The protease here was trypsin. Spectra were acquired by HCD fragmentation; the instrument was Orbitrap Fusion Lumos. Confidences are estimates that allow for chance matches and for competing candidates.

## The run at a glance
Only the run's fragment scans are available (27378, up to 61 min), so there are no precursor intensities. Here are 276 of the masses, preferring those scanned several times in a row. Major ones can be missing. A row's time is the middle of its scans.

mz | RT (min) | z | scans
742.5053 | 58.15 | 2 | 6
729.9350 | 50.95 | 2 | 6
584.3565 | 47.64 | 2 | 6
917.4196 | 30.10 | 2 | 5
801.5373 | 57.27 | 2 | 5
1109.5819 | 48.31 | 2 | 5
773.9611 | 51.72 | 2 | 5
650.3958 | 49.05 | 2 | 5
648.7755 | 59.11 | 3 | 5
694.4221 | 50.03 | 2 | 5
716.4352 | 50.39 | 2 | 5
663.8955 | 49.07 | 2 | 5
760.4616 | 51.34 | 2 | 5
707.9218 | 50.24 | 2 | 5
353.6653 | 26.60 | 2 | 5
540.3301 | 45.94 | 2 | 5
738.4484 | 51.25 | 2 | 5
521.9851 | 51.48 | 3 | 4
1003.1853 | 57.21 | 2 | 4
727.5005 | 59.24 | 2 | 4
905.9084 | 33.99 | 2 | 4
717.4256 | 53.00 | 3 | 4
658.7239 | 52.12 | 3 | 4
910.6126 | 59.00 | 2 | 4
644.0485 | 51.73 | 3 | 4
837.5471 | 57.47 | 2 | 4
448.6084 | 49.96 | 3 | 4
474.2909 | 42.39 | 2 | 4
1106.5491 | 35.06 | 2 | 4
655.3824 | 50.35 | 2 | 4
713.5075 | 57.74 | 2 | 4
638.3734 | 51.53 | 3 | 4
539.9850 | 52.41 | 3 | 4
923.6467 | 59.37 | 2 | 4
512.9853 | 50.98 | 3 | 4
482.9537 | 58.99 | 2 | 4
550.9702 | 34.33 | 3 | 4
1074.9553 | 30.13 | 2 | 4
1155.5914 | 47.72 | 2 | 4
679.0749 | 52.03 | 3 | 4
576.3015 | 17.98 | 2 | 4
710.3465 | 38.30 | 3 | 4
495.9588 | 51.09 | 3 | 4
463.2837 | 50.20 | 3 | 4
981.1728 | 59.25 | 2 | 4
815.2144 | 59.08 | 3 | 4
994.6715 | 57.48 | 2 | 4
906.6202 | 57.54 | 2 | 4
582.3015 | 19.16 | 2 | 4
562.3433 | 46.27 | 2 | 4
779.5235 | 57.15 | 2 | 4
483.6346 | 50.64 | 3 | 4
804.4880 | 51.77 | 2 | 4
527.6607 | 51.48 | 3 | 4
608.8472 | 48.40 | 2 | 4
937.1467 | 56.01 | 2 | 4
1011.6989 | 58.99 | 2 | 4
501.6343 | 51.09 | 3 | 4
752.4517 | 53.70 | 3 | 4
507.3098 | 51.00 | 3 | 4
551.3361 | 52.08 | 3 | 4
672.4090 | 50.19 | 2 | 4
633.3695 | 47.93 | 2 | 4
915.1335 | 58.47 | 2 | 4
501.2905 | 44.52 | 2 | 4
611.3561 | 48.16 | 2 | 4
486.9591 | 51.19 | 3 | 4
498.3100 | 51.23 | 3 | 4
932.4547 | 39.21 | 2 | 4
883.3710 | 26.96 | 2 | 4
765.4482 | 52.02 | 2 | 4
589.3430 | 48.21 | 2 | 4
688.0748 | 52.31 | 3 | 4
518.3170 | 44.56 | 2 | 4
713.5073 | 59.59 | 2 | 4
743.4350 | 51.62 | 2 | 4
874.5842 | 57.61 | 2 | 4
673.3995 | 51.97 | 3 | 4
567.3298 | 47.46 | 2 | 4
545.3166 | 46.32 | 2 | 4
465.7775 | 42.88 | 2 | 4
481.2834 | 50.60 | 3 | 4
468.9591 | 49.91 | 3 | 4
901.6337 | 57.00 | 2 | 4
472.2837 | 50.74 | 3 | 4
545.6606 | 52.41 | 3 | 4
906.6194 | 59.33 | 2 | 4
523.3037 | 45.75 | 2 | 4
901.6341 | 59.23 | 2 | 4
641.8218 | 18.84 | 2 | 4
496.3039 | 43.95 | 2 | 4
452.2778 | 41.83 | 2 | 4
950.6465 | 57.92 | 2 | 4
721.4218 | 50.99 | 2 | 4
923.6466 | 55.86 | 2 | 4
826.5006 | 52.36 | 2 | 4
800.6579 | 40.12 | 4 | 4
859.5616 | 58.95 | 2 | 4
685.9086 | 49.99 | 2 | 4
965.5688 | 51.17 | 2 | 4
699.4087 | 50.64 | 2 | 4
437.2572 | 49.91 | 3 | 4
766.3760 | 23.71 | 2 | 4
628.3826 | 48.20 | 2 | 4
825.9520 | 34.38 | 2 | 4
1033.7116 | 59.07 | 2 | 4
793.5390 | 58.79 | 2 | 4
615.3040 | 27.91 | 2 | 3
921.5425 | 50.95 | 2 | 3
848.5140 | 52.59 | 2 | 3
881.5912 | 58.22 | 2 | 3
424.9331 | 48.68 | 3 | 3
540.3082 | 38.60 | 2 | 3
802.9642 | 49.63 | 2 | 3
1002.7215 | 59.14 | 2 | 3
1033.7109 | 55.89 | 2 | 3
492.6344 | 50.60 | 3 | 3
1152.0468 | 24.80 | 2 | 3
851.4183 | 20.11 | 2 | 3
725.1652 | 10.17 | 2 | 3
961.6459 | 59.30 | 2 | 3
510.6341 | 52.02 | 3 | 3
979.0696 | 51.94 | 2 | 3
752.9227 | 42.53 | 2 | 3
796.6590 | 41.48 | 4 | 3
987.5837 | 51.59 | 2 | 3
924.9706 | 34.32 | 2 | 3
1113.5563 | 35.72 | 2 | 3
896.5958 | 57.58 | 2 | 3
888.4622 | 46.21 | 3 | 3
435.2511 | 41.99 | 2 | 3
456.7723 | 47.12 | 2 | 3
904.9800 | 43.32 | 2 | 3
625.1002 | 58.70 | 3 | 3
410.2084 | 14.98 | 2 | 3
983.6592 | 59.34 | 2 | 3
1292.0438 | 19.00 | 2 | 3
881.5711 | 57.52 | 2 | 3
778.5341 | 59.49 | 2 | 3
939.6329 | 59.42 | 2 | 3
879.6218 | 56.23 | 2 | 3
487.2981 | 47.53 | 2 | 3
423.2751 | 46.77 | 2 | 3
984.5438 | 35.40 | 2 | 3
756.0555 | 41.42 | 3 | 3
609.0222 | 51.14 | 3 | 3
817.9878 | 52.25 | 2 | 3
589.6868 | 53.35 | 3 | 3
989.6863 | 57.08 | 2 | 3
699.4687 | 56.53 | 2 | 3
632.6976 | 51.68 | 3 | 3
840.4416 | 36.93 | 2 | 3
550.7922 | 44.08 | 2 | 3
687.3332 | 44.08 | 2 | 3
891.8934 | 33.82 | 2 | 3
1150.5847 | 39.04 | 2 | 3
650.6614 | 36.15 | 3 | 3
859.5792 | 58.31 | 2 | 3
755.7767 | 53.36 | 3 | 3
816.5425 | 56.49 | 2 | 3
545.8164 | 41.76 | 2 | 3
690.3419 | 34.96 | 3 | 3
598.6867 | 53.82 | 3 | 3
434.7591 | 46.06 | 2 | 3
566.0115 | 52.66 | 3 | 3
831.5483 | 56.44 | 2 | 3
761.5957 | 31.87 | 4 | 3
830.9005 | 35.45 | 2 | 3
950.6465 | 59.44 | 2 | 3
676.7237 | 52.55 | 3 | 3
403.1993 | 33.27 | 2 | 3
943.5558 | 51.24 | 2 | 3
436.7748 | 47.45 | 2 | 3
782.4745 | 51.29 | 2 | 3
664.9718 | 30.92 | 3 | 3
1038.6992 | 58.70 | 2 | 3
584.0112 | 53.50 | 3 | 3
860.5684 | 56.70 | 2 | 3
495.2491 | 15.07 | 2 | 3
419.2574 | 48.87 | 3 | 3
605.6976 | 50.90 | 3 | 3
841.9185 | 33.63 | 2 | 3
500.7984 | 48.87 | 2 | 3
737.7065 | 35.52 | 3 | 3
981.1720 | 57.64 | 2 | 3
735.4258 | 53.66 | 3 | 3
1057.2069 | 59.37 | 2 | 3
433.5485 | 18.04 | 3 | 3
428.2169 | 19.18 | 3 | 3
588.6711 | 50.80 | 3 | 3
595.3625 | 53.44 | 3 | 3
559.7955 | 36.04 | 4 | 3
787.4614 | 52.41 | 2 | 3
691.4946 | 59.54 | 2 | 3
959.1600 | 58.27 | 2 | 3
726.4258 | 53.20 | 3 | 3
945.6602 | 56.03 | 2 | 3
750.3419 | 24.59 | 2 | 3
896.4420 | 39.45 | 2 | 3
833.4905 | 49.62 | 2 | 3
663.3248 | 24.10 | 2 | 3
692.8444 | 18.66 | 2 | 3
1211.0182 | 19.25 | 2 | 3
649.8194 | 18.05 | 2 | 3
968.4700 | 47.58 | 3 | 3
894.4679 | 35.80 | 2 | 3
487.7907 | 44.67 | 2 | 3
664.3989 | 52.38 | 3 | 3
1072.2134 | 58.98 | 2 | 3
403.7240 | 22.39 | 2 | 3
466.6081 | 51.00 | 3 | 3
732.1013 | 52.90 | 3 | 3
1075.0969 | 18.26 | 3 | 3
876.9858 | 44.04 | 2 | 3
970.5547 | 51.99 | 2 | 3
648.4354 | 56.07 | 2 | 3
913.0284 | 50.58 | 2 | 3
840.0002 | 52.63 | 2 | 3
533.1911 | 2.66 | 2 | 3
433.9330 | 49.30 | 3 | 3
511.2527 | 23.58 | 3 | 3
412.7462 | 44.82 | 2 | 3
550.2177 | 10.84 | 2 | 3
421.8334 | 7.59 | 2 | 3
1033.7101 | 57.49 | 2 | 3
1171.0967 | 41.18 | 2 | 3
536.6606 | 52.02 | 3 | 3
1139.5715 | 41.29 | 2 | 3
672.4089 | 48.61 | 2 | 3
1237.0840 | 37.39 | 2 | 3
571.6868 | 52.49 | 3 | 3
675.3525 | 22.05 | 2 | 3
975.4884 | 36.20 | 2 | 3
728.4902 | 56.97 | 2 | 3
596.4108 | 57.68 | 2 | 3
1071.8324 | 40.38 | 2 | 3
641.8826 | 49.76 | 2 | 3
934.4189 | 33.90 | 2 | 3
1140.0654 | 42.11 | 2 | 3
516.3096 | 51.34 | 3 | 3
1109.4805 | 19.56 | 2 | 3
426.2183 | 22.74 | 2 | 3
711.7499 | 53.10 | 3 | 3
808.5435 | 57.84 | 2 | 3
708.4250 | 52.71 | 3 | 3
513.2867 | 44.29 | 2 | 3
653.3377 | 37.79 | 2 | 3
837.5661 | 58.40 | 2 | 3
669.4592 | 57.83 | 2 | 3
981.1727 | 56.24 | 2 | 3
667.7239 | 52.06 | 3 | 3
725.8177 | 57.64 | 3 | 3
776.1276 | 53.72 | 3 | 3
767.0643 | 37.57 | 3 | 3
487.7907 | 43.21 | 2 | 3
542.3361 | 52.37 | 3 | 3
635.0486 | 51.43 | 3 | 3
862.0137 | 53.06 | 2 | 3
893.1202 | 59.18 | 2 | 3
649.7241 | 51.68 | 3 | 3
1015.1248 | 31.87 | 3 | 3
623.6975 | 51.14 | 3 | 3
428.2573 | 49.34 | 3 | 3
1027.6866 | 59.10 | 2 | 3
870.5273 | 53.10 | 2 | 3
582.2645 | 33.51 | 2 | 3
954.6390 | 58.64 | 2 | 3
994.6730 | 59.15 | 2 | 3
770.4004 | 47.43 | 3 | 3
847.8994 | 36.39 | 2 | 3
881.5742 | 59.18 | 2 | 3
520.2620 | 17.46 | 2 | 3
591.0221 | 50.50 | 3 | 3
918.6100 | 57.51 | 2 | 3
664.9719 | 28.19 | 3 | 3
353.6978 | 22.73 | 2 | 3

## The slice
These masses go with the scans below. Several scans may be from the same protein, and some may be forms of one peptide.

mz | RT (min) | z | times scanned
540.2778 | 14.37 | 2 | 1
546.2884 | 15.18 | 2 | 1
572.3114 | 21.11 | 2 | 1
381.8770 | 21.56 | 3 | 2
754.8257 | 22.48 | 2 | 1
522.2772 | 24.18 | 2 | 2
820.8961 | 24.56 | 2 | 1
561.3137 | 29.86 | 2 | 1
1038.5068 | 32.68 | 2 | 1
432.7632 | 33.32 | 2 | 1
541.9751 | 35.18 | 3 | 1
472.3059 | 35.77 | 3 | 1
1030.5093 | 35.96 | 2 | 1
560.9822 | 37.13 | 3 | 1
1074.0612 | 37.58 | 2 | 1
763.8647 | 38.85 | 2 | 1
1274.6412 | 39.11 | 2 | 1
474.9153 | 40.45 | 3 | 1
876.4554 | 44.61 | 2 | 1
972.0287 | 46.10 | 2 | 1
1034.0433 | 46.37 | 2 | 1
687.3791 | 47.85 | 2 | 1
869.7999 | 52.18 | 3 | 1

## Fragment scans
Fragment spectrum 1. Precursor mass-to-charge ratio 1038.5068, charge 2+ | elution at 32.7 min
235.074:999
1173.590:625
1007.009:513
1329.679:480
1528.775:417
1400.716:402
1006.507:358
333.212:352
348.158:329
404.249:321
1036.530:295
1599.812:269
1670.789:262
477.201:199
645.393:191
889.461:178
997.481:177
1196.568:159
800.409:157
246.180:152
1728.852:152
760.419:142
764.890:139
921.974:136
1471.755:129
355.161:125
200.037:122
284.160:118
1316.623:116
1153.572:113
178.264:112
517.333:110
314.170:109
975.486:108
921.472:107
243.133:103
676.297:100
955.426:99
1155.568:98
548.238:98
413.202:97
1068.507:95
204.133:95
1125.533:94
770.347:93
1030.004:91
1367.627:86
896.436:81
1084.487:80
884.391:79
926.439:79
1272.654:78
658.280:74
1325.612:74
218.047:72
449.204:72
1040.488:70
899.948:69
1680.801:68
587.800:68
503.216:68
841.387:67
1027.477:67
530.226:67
Candidate sequences:
- SM(ox)IEAGAAGVHFEDQLASVK: 99%
Peaks accounted for: {"235.074": "b2", "243.133": "int IE", "246.180": "y2", "284.160": "b3-CH4SO", "314.170": "int IEA", "333.212": "y3", "348.158": "b3", "404.249": "y4", "413.202": "b4-CH4SO", "449.204": "a4", "477.201": "b4", "517.333": "y5", "530.226": "b5-H2O", "548.238": "b5", "645.393": "y6", "658.280": "b7-H2O", "676.297": "b7", "760.419": "y7", "764.890": "y15++", "800.409": "y16++", "889.461": "y8", "921.472": "y18++", "921.974": "y18++ M+1", "1006.507": "prec-CH4SO++", "1007.009": "prec-CH4SO++ M+1", "1036.530": "y9", "1040.488": "b11", "1155.568": "y10-H2O", "1173.590": "y10", "1272.654": "y11", "1329.679": "y12", "1367.627": "b14-CH4SO", "1400.716": "y13", "1471.755": "y14", "1528.775": "y15", "1599.812": "y16", "1728.852": "y17"}

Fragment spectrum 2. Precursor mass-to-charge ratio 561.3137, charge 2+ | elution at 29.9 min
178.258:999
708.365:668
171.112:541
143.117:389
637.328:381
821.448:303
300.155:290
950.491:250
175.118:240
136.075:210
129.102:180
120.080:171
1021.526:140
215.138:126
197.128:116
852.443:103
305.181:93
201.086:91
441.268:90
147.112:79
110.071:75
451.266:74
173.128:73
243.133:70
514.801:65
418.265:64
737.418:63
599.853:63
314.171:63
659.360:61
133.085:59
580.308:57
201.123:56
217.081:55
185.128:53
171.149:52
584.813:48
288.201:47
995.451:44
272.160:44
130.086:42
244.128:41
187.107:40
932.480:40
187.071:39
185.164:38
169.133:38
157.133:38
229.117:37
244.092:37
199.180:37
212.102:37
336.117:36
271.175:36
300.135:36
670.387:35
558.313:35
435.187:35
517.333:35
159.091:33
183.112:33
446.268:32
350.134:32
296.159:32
Candidate sequences:
- VAVDGYVITGK: 99%
Peaks accounted for: {"129.102": "y1-H2O", "130.086": "y1-NH3", "136.075": "immonium Y", "143.117": "a2", "147.112": "y1", "171.112": "b2", "187.107": "y2-NH3", "272.160": "int ITG", "305.181": "y3", "336.117": "int DGY", "418.265": "y4", "435.187": "int VDGY", "517.333": "y5", "737.418": "y7", "852.443": "y8"}

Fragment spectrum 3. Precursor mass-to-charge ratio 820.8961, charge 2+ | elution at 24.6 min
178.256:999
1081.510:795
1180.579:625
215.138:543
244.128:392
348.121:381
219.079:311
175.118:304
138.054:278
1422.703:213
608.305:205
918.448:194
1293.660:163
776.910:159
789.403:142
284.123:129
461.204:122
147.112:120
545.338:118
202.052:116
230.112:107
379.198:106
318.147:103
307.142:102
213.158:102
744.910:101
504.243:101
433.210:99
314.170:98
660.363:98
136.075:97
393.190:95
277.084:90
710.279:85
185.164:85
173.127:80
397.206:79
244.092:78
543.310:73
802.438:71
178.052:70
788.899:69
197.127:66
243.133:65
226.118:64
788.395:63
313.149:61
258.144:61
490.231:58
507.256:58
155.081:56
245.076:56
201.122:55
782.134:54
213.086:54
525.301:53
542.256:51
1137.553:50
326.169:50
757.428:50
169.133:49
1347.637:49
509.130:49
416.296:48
Candidate sequences:
- AM(ox)EIVYEEDELKR: 99%
Peaks accounted for: {"136.075": "immonium Y", "155.081": "b2-CH4SO", "175.118": "y1", "219.079": "b2", "284.123": "b3-CH4SO", "348.121": "b3", "397.206": "b4-CH4SO", "416.296": "y3", "433.210": "a4", "461.204": "b4", "542.256": "b5-H2O", "545.338": "y4", "660.363": "y5", "789.403": "y6", "918.448": "y7", "1081.510": "y8", "1180.579": "y9", "1293.660": "y10", "1422.703": "y11"}

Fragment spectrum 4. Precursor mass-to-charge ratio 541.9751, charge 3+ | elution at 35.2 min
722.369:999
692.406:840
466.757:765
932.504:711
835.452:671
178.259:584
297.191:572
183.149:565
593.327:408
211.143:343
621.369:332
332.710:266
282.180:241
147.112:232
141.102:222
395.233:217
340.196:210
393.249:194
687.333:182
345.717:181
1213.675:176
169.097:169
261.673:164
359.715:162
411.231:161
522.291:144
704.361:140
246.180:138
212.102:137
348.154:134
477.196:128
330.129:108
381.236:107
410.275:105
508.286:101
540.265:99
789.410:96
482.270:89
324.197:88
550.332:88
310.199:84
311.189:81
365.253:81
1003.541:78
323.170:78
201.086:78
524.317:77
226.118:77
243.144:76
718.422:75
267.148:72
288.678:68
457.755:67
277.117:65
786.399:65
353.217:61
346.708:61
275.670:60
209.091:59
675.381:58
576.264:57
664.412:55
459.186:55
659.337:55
Candidate sequences:
- APNKPLAPLEAEFVK: 99%
Peaks accounted for: {"141.102": "a2", "147.112": "y1", "169.097": "b2", "183.149": "int PL-CO", "201.086": "int EA", "211.143": "int PL", "212.102": "int PN", "243.144": "int NK", "246.180": "y2", "277.117": "int EF", "282.180": "int PLA", "311.189": "b6++", "330.129": "int EAE", "340.196": "int PNK", "346.708": "b7++", "348.154": "int AEF", "393.249": "y3", "395.233": "b8++", "410.275": "int KPLA", "411.231": "b4", "457.755": "y8-H2O++", "466.757": "y8++", "477.196": "int EAEF", "508.286": "b5", "522.291": "y4", "540.265": "int PLEAE", "550.332": "int PNKPL", "593.327": "y5", "621.369": "b6", "664.412": "a7", "675.381": "b7-NH3", "687.333": "int PLEAEF", "692.406": "b7", "704.361": "y6-H2O", "722.369": "y6", "835.452": "y7", "932.504": "y8", "1003.541": "y9", "1213.675": "y11"}

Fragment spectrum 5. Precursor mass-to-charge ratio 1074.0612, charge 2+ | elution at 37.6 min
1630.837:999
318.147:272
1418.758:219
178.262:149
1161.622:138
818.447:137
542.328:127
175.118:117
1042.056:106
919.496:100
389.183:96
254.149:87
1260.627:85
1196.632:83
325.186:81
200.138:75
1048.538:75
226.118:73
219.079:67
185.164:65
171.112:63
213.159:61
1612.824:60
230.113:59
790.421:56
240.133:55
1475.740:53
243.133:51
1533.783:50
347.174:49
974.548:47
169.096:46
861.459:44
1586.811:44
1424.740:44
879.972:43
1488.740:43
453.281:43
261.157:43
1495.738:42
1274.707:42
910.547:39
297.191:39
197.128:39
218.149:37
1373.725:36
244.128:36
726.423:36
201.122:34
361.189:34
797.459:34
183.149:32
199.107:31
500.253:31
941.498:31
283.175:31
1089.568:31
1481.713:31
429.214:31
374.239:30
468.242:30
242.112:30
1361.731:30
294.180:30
Candidate sequences:
- GLM(ox)AKPDGSIIETPITANFR: 99%
Peaks accounted for: {"171.112": "b2", "175.118": "y1", "199.107": "int TP", "200.138": "int AK", "201.122": "int SI", "219.079": "int M(ox)A", "243.133": "int IE", "254.149": "b3-CH4SO", "297.191": "int AKP", "318.147": "b3", "325.186": "b4-CH4SO", "347.174": "int M(ox)AK", "361.189": "a4", "389.183": "b4", "453.281": "b5-CH4SO", "500.253": "b5-NH3", "818.447": "y7", "879.972": "y16++", "919.496": "y8", "1042.056": "prec-CH4SO++", "1048.538": "y9", "1161.622": "y10", "1274.707": "y11", "1361.731": "y12", "1418.758": "y13", "1533.783": "y14", "1612.824": "y15-H2O", "1630.837": "y15"}

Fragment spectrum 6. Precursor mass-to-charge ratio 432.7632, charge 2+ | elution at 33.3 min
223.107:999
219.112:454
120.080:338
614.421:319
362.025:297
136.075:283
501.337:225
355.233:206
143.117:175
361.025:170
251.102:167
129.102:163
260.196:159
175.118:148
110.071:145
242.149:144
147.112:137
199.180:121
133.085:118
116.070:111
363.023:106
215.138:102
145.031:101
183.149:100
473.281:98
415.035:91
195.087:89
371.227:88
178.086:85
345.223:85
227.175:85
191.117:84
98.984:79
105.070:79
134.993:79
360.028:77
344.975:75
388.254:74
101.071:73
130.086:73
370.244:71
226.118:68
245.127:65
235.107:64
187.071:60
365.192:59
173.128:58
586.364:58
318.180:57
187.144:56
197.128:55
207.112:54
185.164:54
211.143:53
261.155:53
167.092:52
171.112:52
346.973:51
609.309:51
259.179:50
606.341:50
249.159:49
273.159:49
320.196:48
Candidate sequences:
- SYILQLK: 95%
Peaks accounted for: {"101.071": "immonium Q", "129.102": "y1-H2O", "130.086": "y1-NH3", "136.075": "immonium Y", "147.112": "y1", "223.107": "a2", "251.102": "b2", "260.196": "y2", "355.233": "int ILQ", "370.244": "y3-H2O", "371.227": "y3-NH3", "388.254": "y3", "501.337": "y4", "614.421": "y5"}

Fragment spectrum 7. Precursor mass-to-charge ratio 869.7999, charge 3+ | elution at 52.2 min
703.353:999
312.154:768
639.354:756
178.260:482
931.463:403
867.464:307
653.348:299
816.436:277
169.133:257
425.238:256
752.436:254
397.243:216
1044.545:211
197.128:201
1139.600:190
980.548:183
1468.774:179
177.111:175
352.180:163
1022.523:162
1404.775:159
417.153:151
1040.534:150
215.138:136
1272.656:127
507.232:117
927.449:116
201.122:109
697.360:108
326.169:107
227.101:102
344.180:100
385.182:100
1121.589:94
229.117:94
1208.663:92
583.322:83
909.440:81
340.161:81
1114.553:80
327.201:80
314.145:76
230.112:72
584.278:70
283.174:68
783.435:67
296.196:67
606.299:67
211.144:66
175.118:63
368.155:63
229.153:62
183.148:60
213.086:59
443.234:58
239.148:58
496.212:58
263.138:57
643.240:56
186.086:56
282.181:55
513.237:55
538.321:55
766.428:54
Candidate sequences:
- GANAAQALETLVPVDIIDLPVGM(ox)QR: 99%
Peaks accounted for: {"175.118": "y1", "296.196": "int VPV", "312.154": "int PVD", "314.145": "b4", "326.169": "int DLP", "344.180": "int LET", "352.180": "y6++", "368.155": "b5-NH3", "385.182": "b5", "425.238": "int PVDI", "443.234": "y4-CH4SO", "496.212": "b6-NH3", "507.232": "y4", "513.237": "b6", "538.321": "int PVDII", "584.278": "b7", "606.299": "y5", "639.354": "y6-CH4SO", "653.348": "int PVDIID", "697.360": "b8", "703.353": "y6", "752.436": "y7-CH4SO", "816.436": "y7", "867.464": "y8-CH4SO", "909.440": "b10-H2O", "927.449": "b10", "931.463": "y8", "980.548": "y9-CH4SO", "1022.523": "b11-H2O", "1040.534": "b11", "1044.545": "y9", "1121.589": "b12-H2O", "1139.600": "b12", "1208.663": "y11-CH4SO", "1272.656": "y11", "1404.775": "y13-CH4SO", "1468.774": "y13"}

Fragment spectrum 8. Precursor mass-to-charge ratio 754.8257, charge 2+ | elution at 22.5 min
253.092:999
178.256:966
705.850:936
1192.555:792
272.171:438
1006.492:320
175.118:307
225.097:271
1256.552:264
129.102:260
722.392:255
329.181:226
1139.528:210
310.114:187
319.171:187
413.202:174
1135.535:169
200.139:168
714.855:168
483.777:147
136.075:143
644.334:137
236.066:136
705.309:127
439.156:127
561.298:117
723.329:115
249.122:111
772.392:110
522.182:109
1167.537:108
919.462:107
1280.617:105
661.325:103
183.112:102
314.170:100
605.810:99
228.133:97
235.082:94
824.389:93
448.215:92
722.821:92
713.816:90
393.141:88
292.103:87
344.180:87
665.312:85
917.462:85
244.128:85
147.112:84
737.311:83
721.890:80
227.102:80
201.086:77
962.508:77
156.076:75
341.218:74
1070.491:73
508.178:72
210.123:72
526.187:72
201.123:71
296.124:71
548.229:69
Candidate sequences:
- DHGESFQM(ox)LESGR: 99%
Peaks accounted for: {"175.118": "y1", "225.097": "a2", "235.082": "b2-H2O", "253.092": "b2", "292.103": "b3-H2O", "310.114": "b3", "319.171": "y3", "439.156": "b4", "448.215": "y4", "508.178": "b5-H2O", "526.187": "b5", "561.298": "y5", "644.334": "y6-CH4SO", "722.821": "prec-CH4SO++", "723.329": "prec-CH4SO++ M+1", "772.392": "y7-CH4SO", "919.462": "y8-CH4SO", "1006.492": "y9-CH4SO", "1070.491": "y9", "1135.535": "y10-CH4SO", "1192.555": "y11-CH4SO", "1256.552": "y11"}

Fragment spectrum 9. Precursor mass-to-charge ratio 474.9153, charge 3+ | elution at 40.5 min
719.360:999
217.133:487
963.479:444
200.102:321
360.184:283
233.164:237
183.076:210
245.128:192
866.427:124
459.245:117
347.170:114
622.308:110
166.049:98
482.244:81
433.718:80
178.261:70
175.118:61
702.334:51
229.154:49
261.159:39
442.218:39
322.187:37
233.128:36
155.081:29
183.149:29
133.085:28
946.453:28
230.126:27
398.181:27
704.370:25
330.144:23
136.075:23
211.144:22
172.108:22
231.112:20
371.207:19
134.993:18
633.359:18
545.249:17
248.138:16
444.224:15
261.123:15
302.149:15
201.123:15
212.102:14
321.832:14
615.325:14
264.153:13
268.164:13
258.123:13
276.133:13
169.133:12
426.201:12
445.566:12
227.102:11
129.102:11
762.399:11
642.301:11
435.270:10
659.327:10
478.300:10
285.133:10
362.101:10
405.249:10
Candidate sequences:
- AQFIPFPYHFR: 99%
Peaks accounted for: {"136.075": "immonium Y", "172.108": "a2", "175.118": "y1", "183.076": "b2-NH3", "183.149": "int IP-CO", "200.102": "b2", "211.144": "int IP", "217.133": "int PF-CO", "230.126": "y3++", "233.128": "int PY-CO", "233.164": "int FI-CO", "245.128": "int PF", "248.138": "int QF-CO", "261.123": "int PY", "261.159": "int FI", "276.133": "int QF", "285.133": "int HF", "322.187": "y2", "330.144": "b3-NH3", "347.170": "b3", "360.184": "y5++", "398.181": "int PYH", "433.718": "y6++", "442.218": "y3-NH3", "459.245": "y3", "482.244": "y7++", "545.249": "int FPYH", "622.308": "y4", "642.301": "int PFPYH", "702.334": "y5-NH3", "704.370": "b6", "719.360": "y5", "866.427": "y6", "946.453": "y7-NH3", "963.479": "y7"}

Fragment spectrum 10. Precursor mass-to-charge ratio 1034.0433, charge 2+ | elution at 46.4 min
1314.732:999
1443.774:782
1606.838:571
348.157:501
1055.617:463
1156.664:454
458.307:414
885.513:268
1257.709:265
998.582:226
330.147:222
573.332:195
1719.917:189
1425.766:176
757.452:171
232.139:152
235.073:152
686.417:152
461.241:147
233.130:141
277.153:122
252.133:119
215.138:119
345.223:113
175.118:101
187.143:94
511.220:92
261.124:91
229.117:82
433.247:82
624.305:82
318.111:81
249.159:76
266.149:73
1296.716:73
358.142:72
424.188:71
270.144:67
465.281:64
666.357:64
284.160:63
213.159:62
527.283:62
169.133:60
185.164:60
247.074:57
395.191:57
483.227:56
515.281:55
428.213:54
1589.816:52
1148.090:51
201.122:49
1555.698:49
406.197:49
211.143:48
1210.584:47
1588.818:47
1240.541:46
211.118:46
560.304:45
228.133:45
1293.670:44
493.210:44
Candidate sequences:
- ISM(ox)LYEGTTGIQALDLLGR: 99%
Peaks accounted for: {"175.118": "y1", "201.122": "b2", "229.117": "int LD", "232.139": "y2", "233.130": "int M(ox)L-CO", "235.073": "int SM(ox)", "249.159": "int LY-CO", "261.124": "int M(ox)L", "277.153": "int LY", "284.160": "b3-CH4SO", "330.147": "b3-H2O", "345.223": "y3", "348.157": "b3", "406.197": "int LYE", "424.188": "int M(ox)LY", "428.213": "int QALD", "433.247": "a4", "458.307": "y4", "461.241": "b4", "511.220": "int SM(ox)LY", "560.304": "b5-CH4SO", "573.332": "y5", "624.305": "b5", "686.417": "y6", "757.452": "y7", "885.513": "y8", "1055.617": "y10", "1156.664": "y11", "1257.709": "y12", "1296.716": "y13-H2O", "1314.732": "y13", "1425.766": "y14-H2O", "1443.774": "y14", "1588.818": "y15-H2O", "1589.816": "y15-NH3", "1606.838": "y15", "1719.917": "y16"}

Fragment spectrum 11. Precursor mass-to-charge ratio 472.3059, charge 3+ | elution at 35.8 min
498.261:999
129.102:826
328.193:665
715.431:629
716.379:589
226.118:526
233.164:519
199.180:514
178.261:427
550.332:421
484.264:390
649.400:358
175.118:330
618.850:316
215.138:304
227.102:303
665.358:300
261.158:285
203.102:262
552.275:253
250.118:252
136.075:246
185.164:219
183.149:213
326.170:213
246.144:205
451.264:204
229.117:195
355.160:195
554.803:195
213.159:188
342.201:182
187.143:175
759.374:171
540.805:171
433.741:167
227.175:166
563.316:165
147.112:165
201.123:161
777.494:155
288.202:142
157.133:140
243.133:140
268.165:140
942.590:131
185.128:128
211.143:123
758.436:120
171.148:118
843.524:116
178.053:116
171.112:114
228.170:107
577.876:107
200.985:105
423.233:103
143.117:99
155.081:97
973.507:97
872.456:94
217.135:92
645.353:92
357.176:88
Candidate sequences:
- IFIVVKPGVTLTK: 90%
Peaks accounted for: {"129.102": "y1-H2O", "147.112": "y1", "233.164": "a2", "261.158": "b2", "577.876": "y11++", "715.431": "y7", "843.524": "y8", "942.590": "y9"}

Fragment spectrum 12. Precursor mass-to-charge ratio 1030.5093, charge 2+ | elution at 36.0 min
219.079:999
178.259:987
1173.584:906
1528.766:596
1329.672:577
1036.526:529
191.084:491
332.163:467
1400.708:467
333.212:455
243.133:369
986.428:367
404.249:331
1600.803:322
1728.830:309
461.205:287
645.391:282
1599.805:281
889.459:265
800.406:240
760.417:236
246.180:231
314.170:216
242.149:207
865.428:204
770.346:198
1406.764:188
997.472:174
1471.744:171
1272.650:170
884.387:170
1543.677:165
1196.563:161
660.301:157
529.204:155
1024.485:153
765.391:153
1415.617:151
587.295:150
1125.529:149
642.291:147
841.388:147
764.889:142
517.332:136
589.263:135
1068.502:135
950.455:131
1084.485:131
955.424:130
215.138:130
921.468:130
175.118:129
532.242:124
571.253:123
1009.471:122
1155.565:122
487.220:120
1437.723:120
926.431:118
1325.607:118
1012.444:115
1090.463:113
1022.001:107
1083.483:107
Compared with scan 1, the neutral mass is about 16.00 Da lighter. The peaks in common include that scan's y12, y13, y14, y15, y15++, y16, y16++ and y18++. Moved by the same mass: that scan's b2 to 219.079, b3 to 332.163, b4 to 461.205, b5 to 532.242, b7 to 660.301.
Candidate sequences:
- SMIEAGAAGVHFEDQLASVK: 99%
Peaks accounted for: {"191.084": "a2", "215.138": "int IE-CO", "219.079": "b2", "242.149": "int QL", "243.133": "int IE", "246.180": "y2", "314.170": "int IEA", "332.163": "b3", "333.212": "y3", "404.249": "y4", "461.205": "b4", "517.332": "y5", "529.204": "int HFED", "532.242": "b5", "571.253": "b6-H2O", "587.295": "y10++", "589.263": "b6", "642.291": "b7-H2O", "645.391": "y6", "660.301": "b7", "760.417": "y7", "764.889": "y15++", "765.391": "y15++ M+1", "770.346": "b9-H2O", "800.406": "y16++", "889.459": "y8", "921.468": "y18++", "1022.001": "prec-NH3++", "1024.485": "b11", "1036.526": "y9", "1155.565": "y10-H2O", "1173.584": "y10", "1272.650": "y11", "1329.672": "y12", "1400.708": "y13", "1415.617": "b14", "1471.744": "y14", "1528.766": "y15", "1543.677": "b15", "1599.805": "y16", "1600.803": "y16 M+1"}

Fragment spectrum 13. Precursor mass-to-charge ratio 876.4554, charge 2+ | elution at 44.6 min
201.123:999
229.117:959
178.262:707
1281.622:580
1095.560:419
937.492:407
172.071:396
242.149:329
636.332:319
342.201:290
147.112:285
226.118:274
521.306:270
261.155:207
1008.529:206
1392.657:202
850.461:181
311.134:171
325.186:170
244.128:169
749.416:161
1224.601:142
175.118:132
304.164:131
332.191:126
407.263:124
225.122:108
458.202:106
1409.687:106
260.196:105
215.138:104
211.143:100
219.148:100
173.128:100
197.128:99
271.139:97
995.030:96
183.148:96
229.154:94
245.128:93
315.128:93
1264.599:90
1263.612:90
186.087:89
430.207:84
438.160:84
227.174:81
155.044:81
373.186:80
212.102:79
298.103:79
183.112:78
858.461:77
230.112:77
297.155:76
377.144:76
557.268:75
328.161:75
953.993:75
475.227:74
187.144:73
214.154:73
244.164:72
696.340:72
Candidate sequences:
- DLLQGESASTIDNFLK selected as M+1: 90%
Peaks accounted for: {"147.112": "y1", "186.087": "int QG", "187.144": "int TI-CO", "197.128": "int TI-H2O", "201.123": "a2", "214.154": "int LQ-CO", "215.138": "int TI", "227.174": "int LL", "229.117": "b2", "242.149": "int LQ", "260.196": "y2", "315.128": "int QGE", "342.201": "b3", "377.144": "int DNF", "407.263": "y3", "521.306": "y4", "636.332": "y5", "696.340": "y13-H2O++", "749.416": "y6", "850.461": "y7", "937.492": "y8", "1008.529": "y9", "1095.560": "y10", "1224.601": "y11", "1263.612": "y12-H2O", "1264.599": "y12-NH3", "1281.622": "y12", "1392.657": "y13-NH3", "1409.687": "y13"}

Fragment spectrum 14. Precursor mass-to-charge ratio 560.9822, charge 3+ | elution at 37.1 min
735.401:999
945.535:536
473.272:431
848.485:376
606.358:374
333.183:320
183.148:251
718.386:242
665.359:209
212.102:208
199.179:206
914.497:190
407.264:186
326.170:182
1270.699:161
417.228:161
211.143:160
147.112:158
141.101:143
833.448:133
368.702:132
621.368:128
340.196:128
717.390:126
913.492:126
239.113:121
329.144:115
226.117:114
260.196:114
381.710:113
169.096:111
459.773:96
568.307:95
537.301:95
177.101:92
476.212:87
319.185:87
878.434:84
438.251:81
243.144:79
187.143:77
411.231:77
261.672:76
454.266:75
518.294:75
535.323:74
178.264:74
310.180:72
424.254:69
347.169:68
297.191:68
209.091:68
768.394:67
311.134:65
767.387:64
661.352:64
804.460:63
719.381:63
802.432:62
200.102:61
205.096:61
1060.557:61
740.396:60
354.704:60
Candidate sequences:
- APNKPLAPLE(cam)AEFVK: 15%
- APNKPLAPLEAE(cam)FVK: 10%
The peaks do not settle the modification site.
Peaks accounted for (first sequence): {"141.101": "a2", "147.112": "y1", "169.096": "b2", "411.231": "b4", "537.301": "y14+++", "621.368": "b6", "718.386": "b13++", "1060.557": "y9", "1270.699": "y11"}

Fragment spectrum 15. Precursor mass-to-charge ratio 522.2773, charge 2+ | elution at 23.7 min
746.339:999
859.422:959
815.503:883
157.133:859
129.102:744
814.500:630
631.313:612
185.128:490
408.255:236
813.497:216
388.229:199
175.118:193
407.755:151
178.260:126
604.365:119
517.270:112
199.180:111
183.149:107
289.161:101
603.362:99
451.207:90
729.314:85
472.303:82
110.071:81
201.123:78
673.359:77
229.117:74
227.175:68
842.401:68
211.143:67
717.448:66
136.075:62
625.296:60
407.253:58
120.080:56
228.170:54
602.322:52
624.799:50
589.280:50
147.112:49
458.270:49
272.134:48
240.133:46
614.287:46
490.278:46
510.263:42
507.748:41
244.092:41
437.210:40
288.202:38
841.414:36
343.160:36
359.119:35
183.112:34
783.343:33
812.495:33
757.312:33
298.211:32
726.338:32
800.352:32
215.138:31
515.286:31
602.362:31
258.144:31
Candidate sequences:
- ALLDNEVNR: 99%
Peaks accounted for: {"157.133": "a2", "175.118": "y1", "185.128": "b2", "199.180": "int LL-CO", "201.123": "int LD-CO", "227.175": "int LL", "229.117": "int LD", "244.092": "int NE", "272.134": "y2-NH3", "289.161": "y2", "298.211": "b3", "343.160": "int LDN", "359.119": "int DNE", "388.229": "y3", "517.270": "y4", "614.287": "y5-NH3", "631.313": "y5", "729.314": "y6-NH3", "746.339": "y6", "841.414": "y7-H2O", "842.401": "y7-NH3", "859.422": "y7"}

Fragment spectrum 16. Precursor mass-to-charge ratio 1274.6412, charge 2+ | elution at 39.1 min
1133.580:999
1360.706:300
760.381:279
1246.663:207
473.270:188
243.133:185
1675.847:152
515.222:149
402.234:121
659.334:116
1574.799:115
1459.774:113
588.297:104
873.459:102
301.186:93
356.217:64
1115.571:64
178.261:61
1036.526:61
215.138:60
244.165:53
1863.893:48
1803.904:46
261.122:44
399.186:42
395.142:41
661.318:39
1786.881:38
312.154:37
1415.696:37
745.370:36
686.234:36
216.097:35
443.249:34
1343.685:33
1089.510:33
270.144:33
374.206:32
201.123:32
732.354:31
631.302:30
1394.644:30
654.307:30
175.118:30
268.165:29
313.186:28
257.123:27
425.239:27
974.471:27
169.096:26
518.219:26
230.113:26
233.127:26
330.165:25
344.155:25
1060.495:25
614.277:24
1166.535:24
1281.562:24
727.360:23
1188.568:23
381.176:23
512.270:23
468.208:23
Candidate sequences:
- IELSSSQQTDVNLPYITADATGPK: 99%
Peaks accounted for: {"201.123": "int LS", "215.138": "a2", "216.097": "int SQ", "230.113": "int QT", "233.127": "int PY-CO", "243.133": "b2", "244.165": "y2", "257.123": "int QQ", "261.122": "int PY", "301.186": "y3", "312.154": "int ELS-H2O", "330.165": "int ELS", "344.155": "int SQQ", "356.217": "b3", "374.206": "int LPY", "402.234": "y4", "425.239": "b4-H2O", "443.249": "b4", "473.270": "y5", "512.270": "b5-H2O", "588.297": "y6", "659.334": "y7", "661.318": "int PYITAD", "727.360": "b7-H2O", "745.370": "b7", "760.381": "y8", "873.459": "y9", "974.471": "b9", "1036.526": "y10", "1089.510": "b10", "1115.571": "y11-H2O", "1133.580": "y11", "1188.568": "b11", "1246.663": "y12", "1343.685": "y13-NH3", "1360.706": "y13", "1415.696": "b13", "1459.774": "y14", "1574.799": "y15", "1786.881": "y17-NH3", "1803.904": "y17"}

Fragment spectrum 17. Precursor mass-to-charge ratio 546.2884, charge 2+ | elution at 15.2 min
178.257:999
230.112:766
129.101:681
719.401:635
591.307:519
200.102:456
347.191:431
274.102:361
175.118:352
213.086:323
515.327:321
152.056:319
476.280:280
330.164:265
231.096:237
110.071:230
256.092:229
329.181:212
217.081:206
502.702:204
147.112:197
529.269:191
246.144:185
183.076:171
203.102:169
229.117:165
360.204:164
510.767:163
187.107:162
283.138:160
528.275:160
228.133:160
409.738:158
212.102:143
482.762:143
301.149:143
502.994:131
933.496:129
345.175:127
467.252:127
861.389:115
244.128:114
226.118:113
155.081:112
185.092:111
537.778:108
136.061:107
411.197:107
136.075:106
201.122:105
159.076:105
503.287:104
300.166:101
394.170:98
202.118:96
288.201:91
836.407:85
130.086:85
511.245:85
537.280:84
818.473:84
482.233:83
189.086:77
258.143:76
Candidate sequences:
- ASDVKDTSLR: 99%
Peaks accounted for: {"159.076": "b2", "175.118": "y1", "256.092": "b3-H2O", "274.102": "b3", "288.201": "y2", "345.175": "int KDT", "360.204": "y6++", "409.738": "y7++", "467.252": "y8++", "476.280": "y4", "510.767": "y9++", "537.280": "prec-H2O++", "537.778": "prec-NH3++", "591.307": "y5", "719.401": "y6", "818.473": "y7", "933.496": "y8"}

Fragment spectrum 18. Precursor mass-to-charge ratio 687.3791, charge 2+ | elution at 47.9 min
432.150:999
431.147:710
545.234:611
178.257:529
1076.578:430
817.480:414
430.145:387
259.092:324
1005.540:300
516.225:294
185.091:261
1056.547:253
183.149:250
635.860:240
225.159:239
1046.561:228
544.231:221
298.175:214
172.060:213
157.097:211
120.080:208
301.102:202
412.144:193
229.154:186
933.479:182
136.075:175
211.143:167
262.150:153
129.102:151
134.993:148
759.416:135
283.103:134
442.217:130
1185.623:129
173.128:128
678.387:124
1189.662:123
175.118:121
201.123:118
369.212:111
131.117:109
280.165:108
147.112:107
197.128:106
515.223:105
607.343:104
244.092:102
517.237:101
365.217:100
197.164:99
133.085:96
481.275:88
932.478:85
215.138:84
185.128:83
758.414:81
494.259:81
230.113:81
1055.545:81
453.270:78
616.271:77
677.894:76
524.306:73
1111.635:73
Candidate sequences:
- SPIAGMPILEAFK: 99%
Peaks accounted for: {"120.080": "immonium F", "129.102": "y1-H2O", "147.112": "y1", "157.097": "a2", "185.091": "b2", "280.165": "b3-H2O", "298.175": "b3", "365.217": "y3", "369.212": "b4", "453.270": "int PILE", "494.259": "y4", "524.306": "int PILEA", "607.343": "y5", "817.480": "y7", "1005.540": "y9", "1076.578": "y10", "1189.662": "y11"}

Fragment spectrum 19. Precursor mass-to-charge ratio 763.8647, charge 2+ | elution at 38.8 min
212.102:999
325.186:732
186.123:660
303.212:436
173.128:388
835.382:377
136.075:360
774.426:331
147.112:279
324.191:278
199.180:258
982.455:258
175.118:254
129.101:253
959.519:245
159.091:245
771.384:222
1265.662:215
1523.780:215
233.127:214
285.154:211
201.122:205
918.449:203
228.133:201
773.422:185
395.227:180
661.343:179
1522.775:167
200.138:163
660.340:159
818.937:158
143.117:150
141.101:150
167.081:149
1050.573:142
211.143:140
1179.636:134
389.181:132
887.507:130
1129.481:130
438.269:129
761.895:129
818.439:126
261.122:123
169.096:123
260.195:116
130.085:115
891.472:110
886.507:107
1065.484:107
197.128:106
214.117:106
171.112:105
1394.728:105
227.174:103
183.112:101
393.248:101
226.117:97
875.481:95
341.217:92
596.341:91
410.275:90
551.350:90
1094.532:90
Candidate sequences:
- GLNLM(ox)FPM(ox)SDELK: 99%
Peaks accounted for: {"129.101": "y1-H2O", "130.085": "y1-NH3", "143.117": "a2", "147.112": "y1", "171.112": "b2", "260.195": "y2", "285.154": "b3", "771.384": "b7-H2O", "835.382": "y7", "918.449": "y8-CH4SO", "982.455": "y8", "1065.484": "y9-CH4SO", "1129.481": "y9"}

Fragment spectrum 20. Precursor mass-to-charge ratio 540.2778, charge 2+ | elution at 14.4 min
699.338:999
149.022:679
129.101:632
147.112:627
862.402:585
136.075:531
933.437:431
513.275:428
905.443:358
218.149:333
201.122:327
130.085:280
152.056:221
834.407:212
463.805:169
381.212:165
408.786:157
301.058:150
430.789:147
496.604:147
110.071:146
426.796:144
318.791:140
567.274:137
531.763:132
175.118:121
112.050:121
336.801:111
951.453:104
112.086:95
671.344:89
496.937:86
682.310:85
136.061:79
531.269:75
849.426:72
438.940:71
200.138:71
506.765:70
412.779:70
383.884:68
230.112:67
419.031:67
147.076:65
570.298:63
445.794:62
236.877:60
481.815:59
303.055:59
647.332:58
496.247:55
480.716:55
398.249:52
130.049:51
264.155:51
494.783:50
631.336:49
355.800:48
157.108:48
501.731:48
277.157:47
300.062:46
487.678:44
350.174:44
Candidate sequences:
- RIQDGEYAK: 99%
Peaks accounted for: {"112.086": "immonium R-NH3", "129.101": "y1-H2O", "130.085": "y1-NH3", "136.075": "immonium Y", "147.112": "y1", "200.138": "y2-H2O", "201.122": "y2-NH3", "218.149": "y2", "350.174": "b6++", "381.212": "y3", "398.249": "b3", "496.247": "b4-NH3", "513.275": "b4", "531.269": "prec-H2O++", "531.763": "prec-NH3++", "567.274": "y5", "570.298": "b5", "671.344": "a6", "699.338": "b6", "834.407": "a7", "862.402": "b7", "905.443": "a8", "933.437": "b8"}

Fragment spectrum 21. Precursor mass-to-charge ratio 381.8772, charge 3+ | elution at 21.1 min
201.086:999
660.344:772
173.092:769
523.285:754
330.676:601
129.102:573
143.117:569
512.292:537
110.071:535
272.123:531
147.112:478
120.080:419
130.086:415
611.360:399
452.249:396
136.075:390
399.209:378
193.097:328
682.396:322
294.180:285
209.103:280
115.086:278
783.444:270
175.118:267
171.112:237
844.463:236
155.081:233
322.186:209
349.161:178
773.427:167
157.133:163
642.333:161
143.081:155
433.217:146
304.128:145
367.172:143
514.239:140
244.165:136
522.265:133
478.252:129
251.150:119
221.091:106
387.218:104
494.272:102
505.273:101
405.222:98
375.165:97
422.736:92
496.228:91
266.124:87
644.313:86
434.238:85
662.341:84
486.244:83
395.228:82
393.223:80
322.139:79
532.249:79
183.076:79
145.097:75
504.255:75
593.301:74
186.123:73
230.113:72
Candidate sequences:
- VAEAIHAGTFK: 99%
Peaks accounted for: {"110.071": "immonium H", "120.080": "immonium F", "129.102": "y1-H2O", "130.086": "y1-NH3", "143.117": "a2", "147.112": "y1", "171.112": "b2", "173.092": "int AE-CO", "183.076": "int AE-H2O", "201.086": "int AE", "209.103": "int HA", "230.113": "int AGT", "251.150": "int IH", "266.124": "int HAG", "272.123": "int AEA", "294.180": "y2", "322.186": "int AIH", "330.676": "y6++", "367.172": "int HAGT", "387.218": "y7++", "393.223": "int AIHA", "395.228": "y3", "422.736": "y8++", "434.238": "y4-H2O", "452.249": "y4", "478.252": "y9-H2O++", "505.273": "y5-H2O", "523.285": "y5", "642.333": "y6-H2O", "660.344": "y6", "773.427": "y7", "844.463": "y8"}

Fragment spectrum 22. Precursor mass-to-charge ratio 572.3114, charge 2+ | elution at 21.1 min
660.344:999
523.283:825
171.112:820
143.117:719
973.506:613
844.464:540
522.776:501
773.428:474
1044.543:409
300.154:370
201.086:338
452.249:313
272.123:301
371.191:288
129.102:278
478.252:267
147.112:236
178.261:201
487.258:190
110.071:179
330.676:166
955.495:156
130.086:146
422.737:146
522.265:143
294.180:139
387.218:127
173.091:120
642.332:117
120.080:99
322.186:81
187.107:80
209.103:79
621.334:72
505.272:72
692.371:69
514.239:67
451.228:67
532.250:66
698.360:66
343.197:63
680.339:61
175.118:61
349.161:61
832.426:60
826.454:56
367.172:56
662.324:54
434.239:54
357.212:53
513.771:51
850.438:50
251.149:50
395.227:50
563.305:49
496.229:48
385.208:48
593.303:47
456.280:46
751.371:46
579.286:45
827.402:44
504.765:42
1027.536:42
Same neutral mass as scan 21, at another charge and at about the same time. Shared peaks include scan 21's y4, y5, y6, y6++, y7, y7++, y8 and y8++.
Candidate sequences:
- VAEAIHAGTFK: 99%
Peaks accounted for: {"110.071": "immonium H", "120.080": "immonium F", "129.102": "y1-H2O", "130.086": "y1-NH3", "143.117": "a2", "147.112": "y1", "171.112": "b2", "173.091": "int AE-CO", "201.086": "int AE", "209.103": "int HA", "251.149": "int IH", "272.123": "int AEA", "294.180": "y2", "300.154": "b3", "322.186": "int AIH", "330.676": "y6++", "343.197": "a4", "367.172": "int HAGT", "371.191": "b4", "385.208": "int AEAI", "387.218": "y7++", "395.227": "y3", "422.737": "y8++", "434.239": "y4-H2O", "451.228": "int EAIH", "452.249": "y4", "478.252": "y9-H2O++", "487.258": "y9++", "505.272": "y5-H2O", "513.771": "y10-H2O++", "522.776": "y10++", "523.283": "y5", "563.305": "prec-H2O++", "621.334": "b6", "642.332": "y6-H2O", "660.344": "y6", "692.371": "b7", "773.428": "y7", "826.454": "y8-H2O", "832.426": "b9-H2O", "844.464": "y8", "850.438": "b9", "955.495": "y9-H2O", "973.506": "y9", "1044.543": "y10"}

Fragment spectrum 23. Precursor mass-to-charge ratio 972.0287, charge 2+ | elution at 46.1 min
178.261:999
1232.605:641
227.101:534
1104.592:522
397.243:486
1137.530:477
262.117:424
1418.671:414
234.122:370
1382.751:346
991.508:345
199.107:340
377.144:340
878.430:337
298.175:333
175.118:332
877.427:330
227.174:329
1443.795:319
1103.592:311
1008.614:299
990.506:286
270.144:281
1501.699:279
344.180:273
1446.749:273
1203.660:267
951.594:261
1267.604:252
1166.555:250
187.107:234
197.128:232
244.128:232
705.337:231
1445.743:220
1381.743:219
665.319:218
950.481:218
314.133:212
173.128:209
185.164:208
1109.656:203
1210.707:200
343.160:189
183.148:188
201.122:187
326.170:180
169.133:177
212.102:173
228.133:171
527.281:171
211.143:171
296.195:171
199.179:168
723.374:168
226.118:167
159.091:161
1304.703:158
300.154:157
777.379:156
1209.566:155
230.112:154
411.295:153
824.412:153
Candidate sequences:
- LLLAIGEPELLDTSTNSR selected as M+1: 75%
Peaks accounted for: {"175.118": "y1", "199.179": "a2", "227.174": "b2", "411.295": "b4", "665.319": "y6", "1232.605": "y11", "1418.671": "y13"}

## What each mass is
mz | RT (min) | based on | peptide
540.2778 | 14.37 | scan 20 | RIQDGEYAK
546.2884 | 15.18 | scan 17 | ASDVKDTSLR
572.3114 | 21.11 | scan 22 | VAEAIHAGTFK
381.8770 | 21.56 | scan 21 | VAEAIHAGTFK
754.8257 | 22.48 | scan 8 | DHGESFQM(ox)LESGR
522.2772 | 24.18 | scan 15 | ALLDNEVNR
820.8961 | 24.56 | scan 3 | AM(ox)EIVYEEDELKR
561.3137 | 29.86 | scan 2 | VAVDGYVITGK
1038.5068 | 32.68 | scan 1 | SM(ox)IEAGAAGVHFEDQLASVK
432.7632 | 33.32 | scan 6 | SYILQLK
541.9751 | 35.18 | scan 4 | APNKPLAPLEAEFVK
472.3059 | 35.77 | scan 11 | IFIVVKPGVTLTK
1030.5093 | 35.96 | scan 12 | SMIEAGAAGVHFEDQLASVK
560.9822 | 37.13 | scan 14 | APNKPLAPLE(cam)AEFVK (only a guess)
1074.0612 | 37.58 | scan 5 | GLM(ox)AKPDGSIIETPITANFR
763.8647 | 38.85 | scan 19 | GLNLM(ox)FPM(ox)SDELK
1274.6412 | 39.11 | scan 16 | IELSSSQQTDVNLPYITADATGPK
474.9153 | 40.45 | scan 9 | AQFIPFPYHFR
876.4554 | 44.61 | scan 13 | DLLQGESASTIDNFLK selected as M+1
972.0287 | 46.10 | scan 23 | LLLAIGEPELLDTSTNSR selected as M+1 (uncertain)
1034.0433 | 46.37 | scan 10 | ISM(ox)LYEGTTGIQALDLLGR
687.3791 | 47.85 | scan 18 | SPIAGMPILEAFK
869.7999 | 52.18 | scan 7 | GANAAQALETLVPVDIIDLPVGM(ox)QR